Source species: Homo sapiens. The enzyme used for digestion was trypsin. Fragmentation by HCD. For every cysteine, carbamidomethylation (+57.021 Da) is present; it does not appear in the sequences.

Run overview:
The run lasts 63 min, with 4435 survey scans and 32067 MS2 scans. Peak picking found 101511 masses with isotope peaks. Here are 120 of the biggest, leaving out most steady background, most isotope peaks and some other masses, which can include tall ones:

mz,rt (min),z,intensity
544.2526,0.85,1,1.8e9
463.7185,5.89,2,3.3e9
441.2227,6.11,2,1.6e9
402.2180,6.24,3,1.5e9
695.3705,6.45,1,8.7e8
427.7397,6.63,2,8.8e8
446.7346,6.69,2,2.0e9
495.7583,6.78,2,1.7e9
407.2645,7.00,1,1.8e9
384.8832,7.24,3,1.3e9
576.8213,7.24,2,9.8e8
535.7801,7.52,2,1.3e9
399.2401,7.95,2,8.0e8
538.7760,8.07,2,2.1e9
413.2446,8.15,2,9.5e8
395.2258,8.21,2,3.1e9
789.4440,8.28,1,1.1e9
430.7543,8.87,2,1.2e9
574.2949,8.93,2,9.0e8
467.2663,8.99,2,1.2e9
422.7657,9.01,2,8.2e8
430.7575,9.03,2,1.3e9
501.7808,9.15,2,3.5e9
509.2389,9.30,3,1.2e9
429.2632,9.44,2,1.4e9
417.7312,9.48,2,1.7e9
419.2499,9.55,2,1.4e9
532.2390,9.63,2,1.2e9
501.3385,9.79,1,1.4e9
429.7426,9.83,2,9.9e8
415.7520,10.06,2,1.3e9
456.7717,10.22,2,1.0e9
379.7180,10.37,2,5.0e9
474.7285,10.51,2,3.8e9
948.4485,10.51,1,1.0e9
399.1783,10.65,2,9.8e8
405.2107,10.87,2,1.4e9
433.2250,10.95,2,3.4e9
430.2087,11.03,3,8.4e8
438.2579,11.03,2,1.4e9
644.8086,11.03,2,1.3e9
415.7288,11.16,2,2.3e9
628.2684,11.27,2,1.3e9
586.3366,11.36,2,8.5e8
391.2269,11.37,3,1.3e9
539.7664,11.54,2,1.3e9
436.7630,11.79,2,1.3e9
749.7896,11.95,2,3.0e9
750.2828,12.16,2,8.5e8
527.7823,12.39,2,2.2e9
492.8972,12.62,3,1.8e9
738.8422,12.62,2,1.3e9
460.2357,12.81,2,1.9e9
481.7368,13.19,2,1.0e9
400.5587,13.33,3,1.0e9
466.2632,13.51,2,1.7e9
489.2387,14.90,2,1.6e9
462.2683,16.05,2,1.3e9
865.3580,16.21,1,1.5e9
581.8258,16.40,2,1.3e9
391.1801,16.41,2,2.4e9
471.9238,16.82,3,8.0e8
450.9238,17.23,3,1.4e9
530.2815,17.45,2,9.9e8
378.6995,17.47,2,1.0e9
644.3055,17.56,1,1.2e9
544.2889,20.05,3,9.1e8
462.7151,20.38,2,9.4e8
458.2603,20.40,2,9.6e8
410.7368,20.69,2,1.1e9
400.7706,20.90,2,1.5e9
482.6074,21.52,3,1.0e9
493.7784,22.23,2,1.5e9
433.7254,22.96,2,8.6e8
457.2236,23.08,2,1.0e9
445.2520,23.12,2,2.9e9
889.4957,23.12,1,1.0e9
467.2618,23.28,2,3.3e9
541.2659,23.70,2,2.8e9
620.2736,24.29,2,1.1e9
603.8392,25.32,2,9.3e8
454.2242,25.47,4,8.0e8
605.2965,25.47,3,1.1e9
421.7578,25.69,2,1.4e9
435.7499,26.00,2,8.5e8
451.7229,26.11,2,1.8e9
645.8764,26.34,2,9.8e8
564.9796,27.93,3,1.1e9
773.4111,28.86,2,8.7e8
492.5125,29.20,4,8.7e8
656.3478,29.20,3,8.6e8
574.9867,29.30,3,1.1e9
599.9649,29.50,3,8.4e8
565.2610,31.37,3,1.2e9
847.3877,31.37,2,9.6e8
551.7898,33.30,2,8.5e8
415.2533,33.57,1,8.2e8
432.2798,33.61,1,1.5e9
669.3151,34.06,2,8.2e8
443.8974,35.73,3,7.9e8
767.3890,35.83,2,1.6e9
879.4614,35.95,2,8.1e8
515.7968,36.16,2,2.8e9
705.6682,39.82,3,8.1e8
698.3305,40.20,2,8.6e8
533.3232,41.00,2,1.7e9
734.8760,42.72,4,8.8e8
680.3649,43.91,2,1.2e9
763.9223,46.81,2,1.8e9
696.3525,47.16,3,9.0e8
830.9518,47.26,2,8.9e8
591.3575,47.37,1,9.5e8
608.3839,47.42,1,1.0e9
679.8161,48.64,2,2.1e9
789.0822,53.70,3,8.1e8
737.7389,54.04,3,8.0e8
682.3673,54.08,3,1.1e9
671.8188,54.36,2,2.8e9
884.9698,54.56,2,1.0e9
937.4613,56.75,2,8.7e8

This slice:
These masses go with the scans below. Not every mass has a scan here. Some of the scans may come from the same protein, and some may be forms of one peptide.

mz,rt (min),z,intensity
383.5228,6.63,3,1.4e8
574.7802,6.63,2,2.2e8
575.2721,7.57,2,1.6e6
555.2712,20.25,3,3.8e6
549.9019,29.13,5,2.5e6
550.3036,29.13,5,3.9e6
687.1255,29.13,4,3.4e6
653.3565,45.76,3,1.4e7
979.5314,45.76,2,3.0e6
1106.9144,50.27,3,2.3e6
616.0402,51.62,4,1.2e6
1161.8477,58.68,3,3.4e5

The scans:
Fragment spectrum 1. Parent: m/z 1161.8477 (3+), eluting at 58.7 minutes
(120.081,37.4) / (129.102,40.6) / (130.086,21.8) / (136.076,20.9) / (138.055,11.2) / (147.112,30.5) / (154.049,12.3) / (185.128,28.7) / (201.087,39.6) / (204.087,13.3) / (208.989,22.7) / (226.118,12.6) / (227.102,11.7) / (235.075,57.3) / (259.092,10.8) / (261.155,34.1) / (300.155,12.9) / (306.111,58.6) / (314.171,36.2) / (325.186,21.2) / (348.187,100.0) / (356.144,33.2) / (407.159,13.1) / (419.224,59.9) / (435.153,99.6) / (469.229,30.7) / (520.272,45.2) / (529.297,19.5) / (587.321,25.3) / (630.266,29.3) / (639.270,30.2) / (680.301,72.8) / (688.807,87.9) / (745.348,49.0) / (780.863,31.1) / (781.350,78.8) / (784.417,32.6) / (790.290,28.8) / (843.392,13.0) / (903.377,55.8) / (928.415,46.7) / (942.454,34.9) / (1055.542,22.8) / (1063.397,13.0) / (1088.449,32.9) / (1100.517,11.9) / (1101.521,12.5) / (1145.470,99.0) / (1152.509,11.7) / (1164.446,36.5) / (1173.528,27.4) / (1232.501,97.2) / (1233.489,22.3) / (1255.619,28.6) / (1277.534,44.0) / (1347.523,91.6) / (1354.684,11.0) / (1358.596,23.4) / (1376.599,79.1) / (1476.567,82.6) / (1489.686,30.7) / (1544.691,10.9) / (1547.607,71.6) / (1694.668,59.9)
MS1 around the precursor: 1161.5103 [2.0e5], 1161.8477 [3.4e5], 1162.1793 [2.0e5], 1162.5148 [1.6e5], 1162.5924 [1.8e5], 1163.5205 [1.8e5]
Interpreted peaks: 147.112 = y(1) +K, 261.155 = y(2) +N, 348.187 = y(3) +S, 419.224 = y(4) +A, 520.272 = y(5) +T, 680.301 = y(6) +C, 781.350 = y(7) +T, 928.415 = y(8) +F, 1088.449 = y(9) +C, 1145.470 = y(10) +G, 1232.501 = y(11) +S, 1347.523 = y(12) +D, 1476.567 = y(13) +E, 1547.607 = y(14) +A, 1694.668 = y(15) +F, 235.075 = b(2) +SM[+15.9949], 306.111 = b(3) +A, 435.153 = b(4) +E, 790.290 = b(7) +PEE, 903.377 = b(8) +I, 1063.397 = b(9) +C, 1164.446 = b(10) +T, 1277.534 = b(11) +L, 1376.599 = b(12) +V, 1489.686 = b(13) +I, 129.102 = y(1)-H2O, 130.086 = y(1)-NH3, 1358.596 = b(12)-H2O, 407.159 = a(4), 185.128 = int. IA, 201.087 = int. AE, 227.102 = int. EP, 259.092 = int. EE, 300.155 = int. AEV, 314.171 = int. IAE, 356.144 = int. EPE, 469.229 = int. PEEI, 120.081 = immonium F
Suggested sequence: SM[+15.9949]AEPEEICTLVIAEVFAEDSGCFTCTASNK at M+1
Match confidence: high
Alternatives: nothing close

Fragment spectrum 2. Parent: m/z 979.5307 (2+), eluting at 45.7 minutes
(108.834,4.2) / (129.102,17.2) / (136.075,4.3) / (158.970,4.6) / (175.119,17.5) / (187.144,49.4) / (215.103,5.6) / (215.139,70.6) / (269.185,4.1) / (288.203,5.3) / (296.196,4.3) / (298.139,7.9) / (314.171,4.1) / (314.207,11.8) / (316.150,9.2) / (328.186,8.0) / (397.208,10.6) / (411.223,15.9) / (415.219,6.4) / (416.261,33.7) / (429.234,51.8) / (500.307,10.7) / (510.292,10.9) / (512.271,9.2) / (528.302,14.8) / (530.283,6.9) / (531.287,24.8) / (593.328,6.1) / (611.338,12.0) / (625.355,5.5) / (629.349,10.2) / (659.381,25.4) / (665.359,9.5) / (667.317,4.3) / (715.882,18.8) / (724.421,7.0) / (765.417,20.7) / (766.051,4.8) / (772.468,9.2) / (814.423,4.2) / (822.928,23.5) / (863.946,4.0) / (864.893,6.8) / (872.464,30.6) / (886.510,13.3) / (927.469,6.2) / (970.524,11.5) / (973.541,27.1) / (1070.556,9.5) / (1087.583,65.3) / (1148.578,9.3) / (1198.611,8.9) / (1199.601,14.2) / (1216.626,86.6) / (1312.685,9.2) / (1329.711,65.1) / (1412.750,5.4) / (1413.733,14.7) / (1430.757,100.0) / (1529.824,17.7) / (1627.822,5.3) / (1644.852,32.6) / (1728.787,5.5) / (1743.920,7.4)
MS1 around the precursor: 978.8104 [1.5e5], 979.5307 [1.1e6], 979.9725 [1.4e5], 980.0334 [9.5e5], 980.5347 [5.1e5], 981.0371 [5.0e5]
Interpreted peaks: 175.119 = y(1) +R, 288.203 = y(2) +I, 416.261 = y(3) +Q, 531.287 = y(4) +D, 659.381 = y(5) +K, 772.468 = y(6) +I, 886.510 = y(7) +N, 973.541 = y(8) +S, 1087.583 = y(9) +N, 1216.626 = y(10) +E, 1329.711 = y(11) +L, 665.359 = y(11)++, 1430.757 = y(12) +T, 715.882 = y(12)++, 1529.824 = y(13) +V, 765.417 = y(13)++, 1644.852 = y(14) +D, 822.928 = y(14)++, 1743.920 = y(15) +V, 872.464 = y(15)++, 215.139 = b(2) +TL, 314.207 = b(3) +V, 429.234 = b(4) +D, 528.302 = b(5) +V, 629.349 = b(6) +T, 1070.556 = y(9)-NH3, 1198.611 = y(10)-H2O, 1199.601 = y(10)-NH3, 1312.685 = y(11)-NH3, 1412.750 = y(12)-H2O, 1413.733 = y(12)-NH3, 1627.822 = y(14)-NH3, 814.423 = y(14)-NH3++, 863.946 = y(15)-NH3++, 296.196 = b(3)-H2O, 411.223 = b(4)-H2O, 510.292 = b(5)-H2O, 611.338 = b(6)-H2O, 724.421 = b(7)-H2O, 187.144 = a(2), 500.307 = a(5), 970.524 = precursor-H2O++, 215.103 = int. VD, 298.139 = int. DVT-H2O, 314.171 = int. VDV, 316.150 = int. DVT, 328.186 = int. LVD, 415.219 = int. VDVT
Suggested sequence: TLVDVTLENSNIKDQIR
Match confidence: high
Alternatives: nothing close

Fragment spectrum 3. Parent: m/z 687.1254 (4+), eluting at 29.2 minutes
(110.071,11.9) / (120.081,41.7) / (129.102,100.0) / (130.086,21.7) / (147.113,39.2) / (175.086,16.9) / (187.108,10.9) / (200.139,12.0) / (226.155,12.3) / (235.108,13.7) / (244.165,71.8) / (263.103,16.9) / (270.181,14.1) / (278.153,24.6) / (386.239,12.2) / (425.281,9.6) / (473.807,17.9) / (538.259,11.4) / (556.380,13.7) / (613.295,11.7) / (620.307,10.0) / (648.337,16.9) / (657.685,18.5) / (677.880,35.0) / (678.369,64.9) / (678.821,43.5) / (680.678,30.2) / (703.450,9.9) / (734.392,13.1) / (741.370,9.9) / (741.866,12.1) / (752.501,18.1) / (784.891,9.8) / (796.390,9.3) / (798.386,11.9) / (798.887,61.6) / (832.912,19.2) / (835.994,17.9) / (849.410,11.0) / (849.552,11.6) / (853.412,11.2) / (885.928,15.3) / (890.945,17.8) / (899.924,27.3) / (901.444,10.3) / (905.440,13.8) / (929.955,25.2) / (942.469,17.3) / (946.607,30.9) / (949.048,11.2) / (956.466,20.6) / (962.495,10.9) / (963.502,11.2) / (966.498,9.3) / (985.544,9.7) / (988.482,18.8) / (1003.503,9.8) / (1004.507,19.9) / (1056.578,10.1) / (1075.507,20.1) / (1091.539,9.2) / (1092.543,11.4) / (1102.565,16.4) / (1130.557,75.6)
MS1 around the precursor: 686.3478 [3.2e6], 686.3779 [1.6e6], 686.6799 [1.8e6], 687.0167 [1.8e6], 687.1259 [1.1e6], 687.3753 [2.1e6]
Interpreted peaks: 147.113 = y(1) +K, 244.165 = y(2) +P, 556.380 = y(5) +LAK, 752.501 = y(7) +PV, 849.552 = y(8) +P, 425.281 = y(8)++, 946.607 = y(9) +P, 473.807 = y(9)++, 835.994 = y(16)++, 949.048 = y(18)++ +PE, 263.103 = b(2) +FN[+0.9840], 849.410 = b(8), 1075.507 = b(10) +PE, 538.259 = b(10)++, 129.102 = y(1)-H2O, 130.086 = y(1)-NH3, 226.155 = y(2)-H2O, 270.181 = y(5)-NH3++, 988.482 = b(19)-H2O++, 235.108 = a(2), 120.081 = immonium F
Suggested sequence: FN[+0.9840]GQATKTPEPSSPVKEPPPVLAKPK
Match confidence: fairly high
Alternatives: nothing close

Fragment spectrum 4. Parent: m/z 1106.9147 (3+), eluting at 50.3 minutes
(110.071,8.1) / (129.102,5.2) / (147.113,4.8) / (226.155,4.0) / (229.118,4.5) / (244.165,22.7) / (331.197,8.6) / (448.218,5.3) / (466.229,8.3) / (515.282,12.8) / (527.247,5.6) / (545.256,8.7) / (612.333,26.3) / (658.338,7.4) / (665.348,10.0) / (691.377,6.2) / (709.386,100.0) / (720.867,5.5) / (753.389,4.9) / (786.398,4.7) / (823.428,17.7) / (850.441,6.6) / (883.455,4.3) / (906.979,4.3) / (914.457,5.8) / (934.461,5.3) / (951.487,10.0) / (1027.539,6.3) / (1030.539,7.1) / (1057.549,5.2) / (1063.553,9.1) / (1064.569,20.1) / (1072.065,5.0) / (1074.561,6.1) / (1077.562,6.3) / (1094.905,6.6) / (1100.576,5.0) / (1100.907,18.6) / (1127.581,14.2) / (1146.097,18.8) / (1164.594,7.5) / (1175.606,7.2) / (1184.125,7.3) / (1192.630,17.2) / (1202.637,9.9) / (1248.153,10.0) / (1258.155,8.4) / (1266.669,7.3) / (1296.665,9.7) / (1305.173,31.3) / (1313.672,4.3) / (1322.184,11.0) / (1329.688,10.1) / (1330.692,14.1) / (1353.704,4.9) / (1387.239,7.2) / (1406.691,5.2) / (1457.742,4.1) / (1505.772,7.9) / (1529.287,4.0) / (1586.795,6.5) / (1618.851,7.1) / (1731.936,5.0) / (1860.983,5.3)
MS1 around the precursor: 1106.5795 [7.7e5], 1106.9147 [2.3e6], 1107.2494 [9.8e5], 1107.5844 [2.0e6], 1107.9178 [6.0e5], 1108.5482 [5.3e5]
Interpreted peaks: 147.113 = y(1) +K, 244.165 = y(2) +P, 331.197 = y(3) +S, 515.282 = y(5) +PS, 612.333 = y(6) +P, 709.386 = y(7) +P, 823.428 = y(8) +N, 951.487 = y(9) +Q, 1064.569 = y(10) +L, 1192.630 = y(11) +Q, 1329.688 = y(12) +H, 665.348 = y(12)++, 1457.742 = y(13) +Q, 1586.795 = y(14) +E, 850.441 = y(15)++ +L, 906.979 = y(16)++ +L, 1077.562 = y(19)++ +NQV, 1146.097 = y(20)++ +H, 1202.637 = y(21)++ +L, 1266.669 = y(22)++ +Q, 1330.692 = y(23)++ +Q, 1387.239 = y(24)++ +L, 1030.539 = y(27)+++ +STQ, 229.118 = b(2) +LD, 545.256 = b(5) +STQ, 658.338 = b(6) +L, 786.398 = b(7) +Q, 914.457 = b(8) +Q, 1027.539 = b(9) +L, 1164.594 = b(10) +H, 1406.691 = b(12) +NQ, 1505.772 = b(13) +V, 753.389 = b(13)++, 1618.851 = b(14) +L, 1731.936 = b(15) +L, 1860.983 = b(16) +E, 1063.553 = b(18)++ +QH, 1127.581 = b(19)++ +Q, 1184.125 = b(20)++ +L, 1248.153 = b(21)++ +Q, 1305.173 = b(22)++ +N, 1353.704 = b(23)++ +P, 129.102 = y(1)-H2O, 226.155 = y(2)-H2O, 691.377 = y(7)-H2O, 934.461 = y(9)-NH3, 1175.606 = y(11)-NH3, 720.867 = y(13)-NH3++, 1258.155 = y(22)-NH3++, 1322.184 = y(23)-NH3++, 527.247 = b(5)-H2O, 1296.665 = b(22)-NH3++, 1100.576 = precursor-H2O+++, 1100.907 = precursor-NH3+++, 466.229 = int. PPPSS, 110.071 = immonium H
Suggested sequence: LDSTQLQQLHNQVLLEQHQLQNPPPSSPK at M+1
Match confidence: high
Alternatives: nothing close

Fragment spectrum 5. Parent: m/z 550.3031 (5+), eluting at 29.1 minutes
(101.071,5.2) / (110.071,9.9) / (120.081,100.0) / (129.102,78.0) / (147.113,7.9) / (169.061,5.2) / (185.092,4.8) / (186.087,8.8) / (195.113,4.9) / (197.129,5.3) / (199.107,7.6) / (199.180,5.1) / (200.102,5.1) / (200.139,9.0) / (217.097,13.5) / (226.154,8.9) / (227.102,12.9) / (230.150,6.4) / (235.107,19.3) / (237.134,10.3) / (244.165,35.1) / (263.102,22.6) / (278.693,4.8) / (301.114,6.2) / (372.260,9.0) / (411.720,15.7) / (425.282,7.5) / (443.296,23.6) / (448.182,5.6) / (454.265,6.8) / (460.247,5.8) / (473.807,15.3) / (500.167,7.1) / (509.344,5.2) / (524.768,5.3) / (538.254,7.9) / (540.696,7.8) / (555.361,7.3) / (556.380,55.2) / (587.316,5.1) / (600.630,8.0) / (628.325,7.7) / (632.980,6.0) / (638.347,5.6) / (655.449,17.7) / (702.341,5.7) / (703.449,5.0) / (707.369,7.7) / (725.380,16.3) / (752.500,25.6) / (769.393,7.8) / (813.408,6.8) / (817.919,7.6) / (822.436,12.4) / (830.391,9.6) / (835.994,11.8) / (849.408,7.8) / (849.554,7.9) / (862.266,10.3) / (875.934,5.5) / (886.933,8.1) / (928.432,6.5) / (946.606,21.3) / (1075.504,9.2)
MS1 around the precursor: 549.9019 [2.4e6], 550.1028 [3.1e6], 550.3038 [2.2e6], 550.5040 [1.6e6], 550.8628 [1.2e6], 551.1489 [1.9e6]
Interpreted peaks: 147.113 = y(1) +K, 244.165 = y(2) +P, 372.260 = y(3) +K, 443.296 = y(4) +A, 556.380 = y(5) +L, 278.693 = y(5)++, 655.449 = y(6) +V, 752.500 = y(7) +P, 849.554 = y(8) +P, 425.282 = y(8)++, 946.606 = y(9) +P, 473.807 = y(9)++, 835.994 = y(16)++, 263.102 = b(2) +FN[+0.9840], 448.182 = b(4) +GQ, 849.408 = b(8), 1075.504 = b(10) +PE, 538.254 = b(10)++, 600.630 = b(17)+++, 632.980 = b(18)+++ +P, 129.102 = y(1)-H2O, 226.154 = y(2)-H2O, 235.107 = a(2), 185.092 = int. PS, 186.087 = int. GQ, 195.113 = int. PP, 197.129 = int. PV, 199.107 = int. TP, 200.102 = int. QA, 200.139 = int. AK, 227.102 = int. PE, 230.150 = int. TK, 301.114 = int. N[+0.9840]GQ, 454.265 = int. PVKE, 509.344 = int. PVLAK, 101.071 = immonium Q, 120.081 = immonium F
Suggested sequence: FN[+0.9840]GQATKTPEPSSPVKEPPPVLAKPK at M+2
Match confidence: fairly high
Alternatives: nothing close

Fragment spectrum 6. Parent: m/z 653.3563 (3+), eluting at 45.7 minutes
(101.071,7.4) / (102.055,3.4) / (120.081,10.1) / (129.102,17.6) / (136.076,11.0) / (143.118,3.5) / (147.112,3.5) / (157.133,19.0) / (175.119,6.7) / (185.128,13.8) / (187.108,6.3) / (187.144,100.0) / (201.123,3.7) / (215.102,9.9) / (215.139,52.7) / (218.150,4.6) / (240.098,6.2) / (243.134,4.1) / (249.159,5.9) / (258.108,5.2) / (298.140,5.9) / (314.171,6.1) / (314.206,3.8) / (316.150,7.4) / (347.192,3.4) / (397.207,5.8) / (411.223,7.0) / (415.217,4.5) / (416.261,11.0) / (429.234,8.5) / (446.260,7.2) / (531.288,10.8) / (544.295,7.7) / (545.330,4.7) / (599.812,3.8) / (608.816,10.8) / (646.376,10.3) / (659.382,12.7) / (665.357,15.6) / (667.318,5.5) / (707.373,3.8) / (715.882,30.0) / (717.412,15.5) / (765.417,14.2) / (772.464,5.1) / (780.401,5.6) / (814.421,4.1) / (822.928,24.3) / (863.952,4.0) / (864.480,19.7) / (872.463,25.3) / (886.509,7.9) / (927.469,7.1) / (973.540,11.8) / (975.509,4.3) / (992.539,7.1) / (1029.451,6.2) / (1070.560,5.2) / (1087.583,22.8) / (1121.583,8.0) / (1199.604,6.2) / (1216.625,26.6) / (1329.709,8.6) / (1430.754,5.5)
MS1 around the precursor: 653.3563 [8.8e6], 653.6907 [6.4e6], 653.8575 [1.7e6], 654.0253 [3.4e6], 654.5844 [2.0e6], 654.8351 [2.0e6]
Same neutral mass as scan 2, at another charge and at about the same time. The peaks in common include scan 2's y(10), y(11), y(11)++, y(12), y(12)++, y(13)++, y(14)++ and y(15)++.
Interpreted peaks: 175.119 = y(1) +R, 416.261 = y(3) +QI, 531.288 = y(4) +D, 659.382 = y(5) +K, 772.464 = y(6) +I, 886.509 = y(7) +N, 973.540 = y(8) +S, 1087.583 = y(9) +N, 544.295 = y(9)++, 1216.625 = y(10) +E, 608.816 = y(10)++, 1329.709 = y(11) +L, 665.357 = y(11)++, 1430.754 = y(12) +T, 715.882 = y(12)++, 765.417 = y(13)++ +V, 822.928 = y(14)++ +D, 872.463 = y(15)++ +V, 215.139 = b(2) +TL, 314.206 = b(3) +V, 429.234 = b(4) +D, 1070.560 = y(9)-NH3, 1199.604 = y(10)-NH3, 599.812 = y(10)-H2O++, 707.373 = y(12)-NH3++, 814.421 = y(14)-NH3++, 863.952 = y(15)-NH3++, 411.223 = b(4)-H2O, 187.144 = a(2), 187.108 = int. VD-CO, 201.123 = int. VT, 215.102 = int. VD, 243.134 = int. LE, 298.140 = int. DVT-H2O, 314.171 = int. VDV, 316.150 = int. DVT, 415.217 = int. VDVT, 101.071 = immonium Q, 102.055 = immonium E
Suggested sequence: TLVDVTLENSNIKDQIR
Match confidence: high
Alternatives: nothing close

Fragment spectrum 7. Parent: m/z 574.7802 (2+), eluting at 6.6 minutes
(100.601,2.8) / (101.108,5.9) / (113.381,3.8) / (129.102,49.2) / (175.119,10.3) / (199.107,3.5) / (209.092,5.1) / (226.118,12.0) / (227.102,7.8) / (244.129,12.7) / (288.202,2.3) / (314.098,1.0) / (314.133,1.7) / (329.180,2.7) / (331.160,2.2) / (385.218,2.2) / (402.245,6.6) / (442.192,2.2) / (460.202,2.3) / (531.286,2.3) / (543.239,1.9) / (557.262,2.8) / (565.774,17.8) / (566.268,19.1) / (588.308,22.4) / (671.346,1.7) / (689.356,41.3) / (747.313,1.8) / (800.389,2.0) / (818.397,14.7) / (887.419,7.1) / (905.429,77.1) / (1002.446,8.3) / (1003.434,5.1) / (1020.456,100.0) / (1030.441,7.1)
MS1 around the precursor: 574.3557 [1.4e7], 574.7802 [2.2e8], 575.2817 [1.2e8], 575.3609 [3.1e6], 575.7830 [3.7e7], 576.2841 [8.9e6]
Interpreted peaks: 175.119 = y(1) +R, 288.202 = y(2) +I, 402.245 = y(3) +N, 531.286 = y(4) +E, 588.308 = y(5) +G, 689.356 = y(6) +T, 818.397 = y(7) +E, 905.429 = y(8) +S, 1020.456 = y(9) +D, 244.129 = b(2) +KD, 331.160 = b(3) +S, 460.202 = b(4) +E, 747.313 = b(7) +TGE, 385.218 = y(3)-NH3, 671.346 = y(6)-H2O, 800.389 = y(7)-H2O, 887.419 = y(8)-H2O, 1002.446 = y(9)-H2O, 1003.434 = y(9)-NH3, 226.118 = b(2)-H2O, 227.102 = b(2)-NH3, 314.133 = b(3)-NH3, 442.192 = b(4)-H2O, 543.239 = b(5)-H2O, 101.108 = a(1), 565.774 = precursor-H2O++, 566.268 = precursor-NH3++
Suggested sequence: KDSETGENIR
Match confidence: high
Alternatives: nothing close

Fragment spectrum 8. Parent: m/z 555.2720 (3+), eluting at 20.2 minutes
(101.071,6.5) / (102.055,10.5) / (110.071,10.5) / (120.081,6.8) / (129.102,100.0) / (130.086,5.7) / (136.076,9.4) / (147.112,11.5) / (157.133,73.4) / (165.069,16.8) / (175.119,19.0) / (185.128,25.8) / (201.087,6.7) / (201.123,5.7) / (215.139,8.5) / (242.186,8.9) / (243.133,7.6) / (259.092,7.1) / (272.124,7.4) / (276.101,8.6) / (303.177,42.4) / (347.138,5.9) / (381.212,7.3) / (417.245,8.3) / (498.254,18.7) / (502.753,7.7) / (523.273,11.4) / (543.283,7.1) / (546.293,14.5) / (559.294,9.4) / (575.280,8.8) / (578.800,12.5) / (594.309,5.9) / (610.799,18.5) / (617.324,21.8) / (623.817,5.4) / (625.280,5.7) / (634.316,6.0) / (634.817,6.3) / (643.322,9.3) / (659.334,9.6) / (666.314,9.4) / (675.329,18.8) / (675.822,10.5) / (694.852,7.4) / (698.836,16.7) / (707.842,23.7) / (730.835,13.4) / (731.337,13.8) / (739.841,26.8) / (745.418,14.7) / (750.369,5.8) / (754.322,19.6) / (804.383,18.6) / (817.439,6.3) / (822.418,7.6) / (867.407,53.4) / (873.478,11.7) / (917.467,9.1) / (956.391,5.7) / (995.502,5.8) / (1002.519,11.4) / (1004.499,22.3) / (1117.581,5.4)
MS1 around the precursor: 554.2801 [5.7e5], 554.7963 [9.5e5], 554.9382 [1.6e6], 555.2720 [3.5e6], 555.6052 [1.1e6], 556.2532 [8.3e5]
Interpreted peaks: 175.119 = y(1) +R, 303.177 = y(2) +Q, 546.293 = y(4) +KD, 804.383 = y(6) +EE, 917.467 = y(7) +L, 1004.499 = y(8) +S, 502.753 = y(8)++, 1117.581 = y(9) +I, 559.294 = y(9)++, 623.817 = y(10)++ +E, 659.334 = y(11)++ +A, 694.852 = y(12)++ +A, 276.101 = b(2) +M[+15.9949]Q, 347.138 = b(3) +A, 750.369 = y(13)-NH3++, 272.124 = int. AAE, 101.071 = immonium Q, 102.055 = immonium E
Suggested sequence: M[+15.9949]QAAEISLEEKDQR
Match confidence: high
Alternatives: nothing close
Another precursor seems to contribute: IKIEEDYAK (2+), giving 147.112 = y(1), 242.186 = b(2), 381.212 = y(3), 625.280 = y(5), 754.322 = y(6), 867.407 = y(7), 995.502 = y(8)

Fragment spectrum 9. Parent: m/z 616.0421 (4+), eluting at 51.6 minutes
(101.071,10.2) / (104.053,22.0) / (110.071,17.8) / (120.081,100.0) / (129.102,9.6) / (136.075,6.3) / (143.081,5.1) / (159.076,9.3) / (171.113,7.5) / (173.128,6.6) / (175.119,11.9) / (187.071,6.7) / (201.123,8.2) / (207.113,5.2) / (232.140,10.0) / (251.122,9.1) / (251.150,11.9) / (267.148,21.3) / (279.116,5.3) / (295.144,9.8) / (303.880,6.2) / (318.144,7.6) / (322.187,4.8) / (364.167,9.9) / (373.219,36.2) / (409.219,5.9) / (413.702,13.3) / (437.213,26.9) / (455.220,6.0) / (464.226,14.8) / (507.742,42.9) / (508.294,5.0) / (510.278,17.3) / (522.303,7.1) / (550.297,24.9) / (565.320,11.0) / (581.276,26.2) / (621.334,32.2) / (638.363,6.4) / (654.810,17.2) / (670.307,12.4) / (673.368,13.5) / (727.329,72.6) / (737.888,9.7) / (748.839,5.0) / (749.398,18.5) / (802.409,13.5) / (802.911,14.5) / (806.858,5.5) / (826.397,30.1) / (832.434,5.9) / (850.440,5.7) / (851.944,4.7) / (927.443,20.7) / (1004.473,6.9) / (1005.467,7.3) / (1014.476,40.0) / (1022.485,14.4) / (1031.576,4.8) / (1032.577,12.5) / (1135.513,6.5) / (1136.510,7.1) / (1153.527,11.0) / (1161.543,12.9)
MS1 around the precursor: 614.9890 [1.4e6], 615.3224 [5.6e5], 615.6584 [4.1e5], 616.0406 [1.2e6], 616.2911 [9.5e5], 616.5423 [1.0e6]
Interpreted peaks: 175.119 = y(1) +R, 373.219 = y(3) +PT, 510.278 = y(4) +H, 670.307 = y(5) +C, 727.329 = y(6) +G, 364.167 = y(6)++, 826.397 = y(7) +V, 413.702 = y(7)++, 927.443 = y(8) +T, 464.226 = y(8)++, 1014.476 = y(9) +S, 507.742 = y(9)++, 1161.543 = y(10) +F, 581.276 = y(10)++, 654.810 = y(11)++ +F, 748.839 = y(13)++ +GM, 187.071 = b(2) +DA, 437.213 = b(4) +LH, 550.297 = b(5) +L, 621.334 = b(6) +A, 749.398 = b(7) +Q, 850.440 = b(8) +T, 1022.485 = b(10) +N[+0.9840]G, 1153.527 = b(11) +M, 455.220 = y(8)-H2O++, 832.434 = b(8)-H2O, 1004.473 = b(10)-H2O, 1005.467 = b(10)-NH3, 1135.513 = b(11)-H2O, 1136.510 = b(11)-NH3, 159.076 = a(2), 409.219 = a(4), 522.303 = a(5), 173.128 = int. TV-CO, 201.123 = int. TV, 251.122 = int. MF-CO, 251.150 = int. LH, 267.148 = int. FF-CO, 279.116 = int. MF, 295.144 = int. FF, 322.187 = int. ALH, 101.071 = immonium Q, 104.053 = immonium M, 110.071 = immonium H, 120.081 = immonium F
Suggested sequence: DALHLAQTN[+0.9840]GMFFSTVGCHPTR
Match confidence: high
Alternatives: nothing close

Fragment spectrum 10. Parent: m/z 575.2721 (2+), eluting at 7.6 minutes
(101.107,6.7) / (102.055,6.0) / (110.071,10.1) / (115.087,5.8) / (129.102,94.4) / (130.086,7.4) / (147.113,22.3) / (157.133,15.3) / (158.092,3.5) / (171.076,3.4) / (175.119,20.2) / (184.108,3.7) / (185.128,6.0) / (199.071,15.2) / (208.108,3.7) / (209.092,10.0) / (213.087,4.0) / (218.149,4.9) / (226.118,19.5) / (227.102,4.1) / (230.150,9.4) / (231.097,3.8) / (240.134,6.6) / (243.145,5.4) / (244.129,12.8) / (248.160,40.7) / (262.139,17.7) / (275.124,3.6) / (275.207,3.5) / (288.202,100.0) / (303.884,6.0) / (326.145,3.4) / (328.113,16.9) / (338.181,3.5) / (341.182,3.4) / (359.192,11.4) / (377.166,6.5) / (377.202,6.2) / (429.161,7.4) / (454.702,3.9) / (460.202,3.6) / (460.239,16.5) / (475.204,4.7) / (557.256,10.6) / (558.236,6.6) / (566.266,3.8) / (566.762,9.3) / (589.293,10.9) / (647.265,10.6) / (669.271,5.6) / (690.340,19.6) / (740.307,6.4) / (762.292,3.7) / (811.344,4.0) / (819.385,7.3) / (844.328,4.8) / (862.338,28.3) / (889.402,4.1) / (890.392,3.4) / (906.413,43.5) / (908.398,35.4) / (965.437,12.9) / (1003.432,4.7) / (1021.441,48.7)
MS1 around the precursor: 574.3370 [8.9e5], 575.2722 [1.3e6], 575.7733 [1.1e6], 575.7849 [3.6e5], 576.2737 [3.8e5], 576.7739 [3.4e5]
Compared with scan 7, this peptide measures about 0.98 Da heavier. The peaks in common include that scan's b(2), b(4), y(1) and y(2). Moved by the same mass: that scan's y(5) to 589.293, y(6) to 690.340, y(7) to 819.385, y(8) to 906.413, y(9) to 1021.441.
Interpreted peaks: 175.119 = y(1) +R, 288.202 = y(2) +I, 589.293 = y(5) +GEN[+0.9840], 690.340 = y(6) +T, 819.385 = y(7) +E, 906.413 = y(8) +S, 1021.441 = y(9) +D, 244.129 = b(2) +KD, 460.202 = b(4) +SE, 862.338 = b(8), 158.092 = y(1)-NH3, 1003.432 = y(9)-H2O, 226.118 = b(2)-H2O, 227.102 = b(2)-NH3, 844.328 = b(8)-H2O, 101.107 = a(1), 566.266 = precursor-H2O++, 566.762 = precursor-NH3++, 213.087 = int. ET-H2O, 231.097 = int. ET, 102.055 = immonium E
Suggested sequence: KDSETGEN[+0.9840]IR
Match confidence: high
Alternatives: nothing close

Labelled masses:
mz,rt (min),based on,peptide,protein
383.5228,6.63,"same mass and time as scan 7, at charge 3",KDSETGENIR,HSPA9
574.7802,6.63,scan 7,KDSETGENIR,HSPA9
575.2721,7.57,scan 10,KDSETGEN[+0.9840]IR,HSPA9
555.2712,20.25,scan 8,M[+15.9949]QAAEISLEEKDQR,MYZAP
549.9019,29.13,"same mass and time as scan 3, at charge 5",FN[+0.9840]GQATKTPEPSSPVKEPPPVLAKPK,MYPN
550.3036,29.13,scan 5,FN[+0.9840]GQATKTPEPSSPVKEPPPVLAKPK at M+2,MYPN
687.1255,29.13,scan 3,FN[+0.9840]GQATKTPEPSSPVKEPPPVLAKPK,MYPN
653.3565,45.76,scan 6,TLVDVTLENSNIKDQIR,MYZAP
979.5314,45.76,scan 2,TLVDVTLENSNIKDQIR,MYZAP
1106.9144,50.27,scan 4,LDSTQLQQLHNQVLLEQHQLQNPPPSSPK at M+1,MYPN
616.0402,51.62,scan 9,DALHLAQTN[+0.9840]GMFFSTVGCHPTR,TATDN1
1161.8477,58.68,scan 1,SM[+15.9949]AEPEEICTLVIAEVFAEDSGCFTCTASNK at M+1,MYPN

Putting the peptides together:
- Scans 1, 3, 4 and 5: 3 peptides of Myopalladin (MYPN, Q86TC9). These scans cover residues 490-520 and 632-686 of its 1320 residues.
- Scans 2, 6 and 8: 2 peptides of Myocardial zonula adherens protein (MYZAP, P0CAP1). These scans cover residues 177-193 and 285-298 of its 466 residues.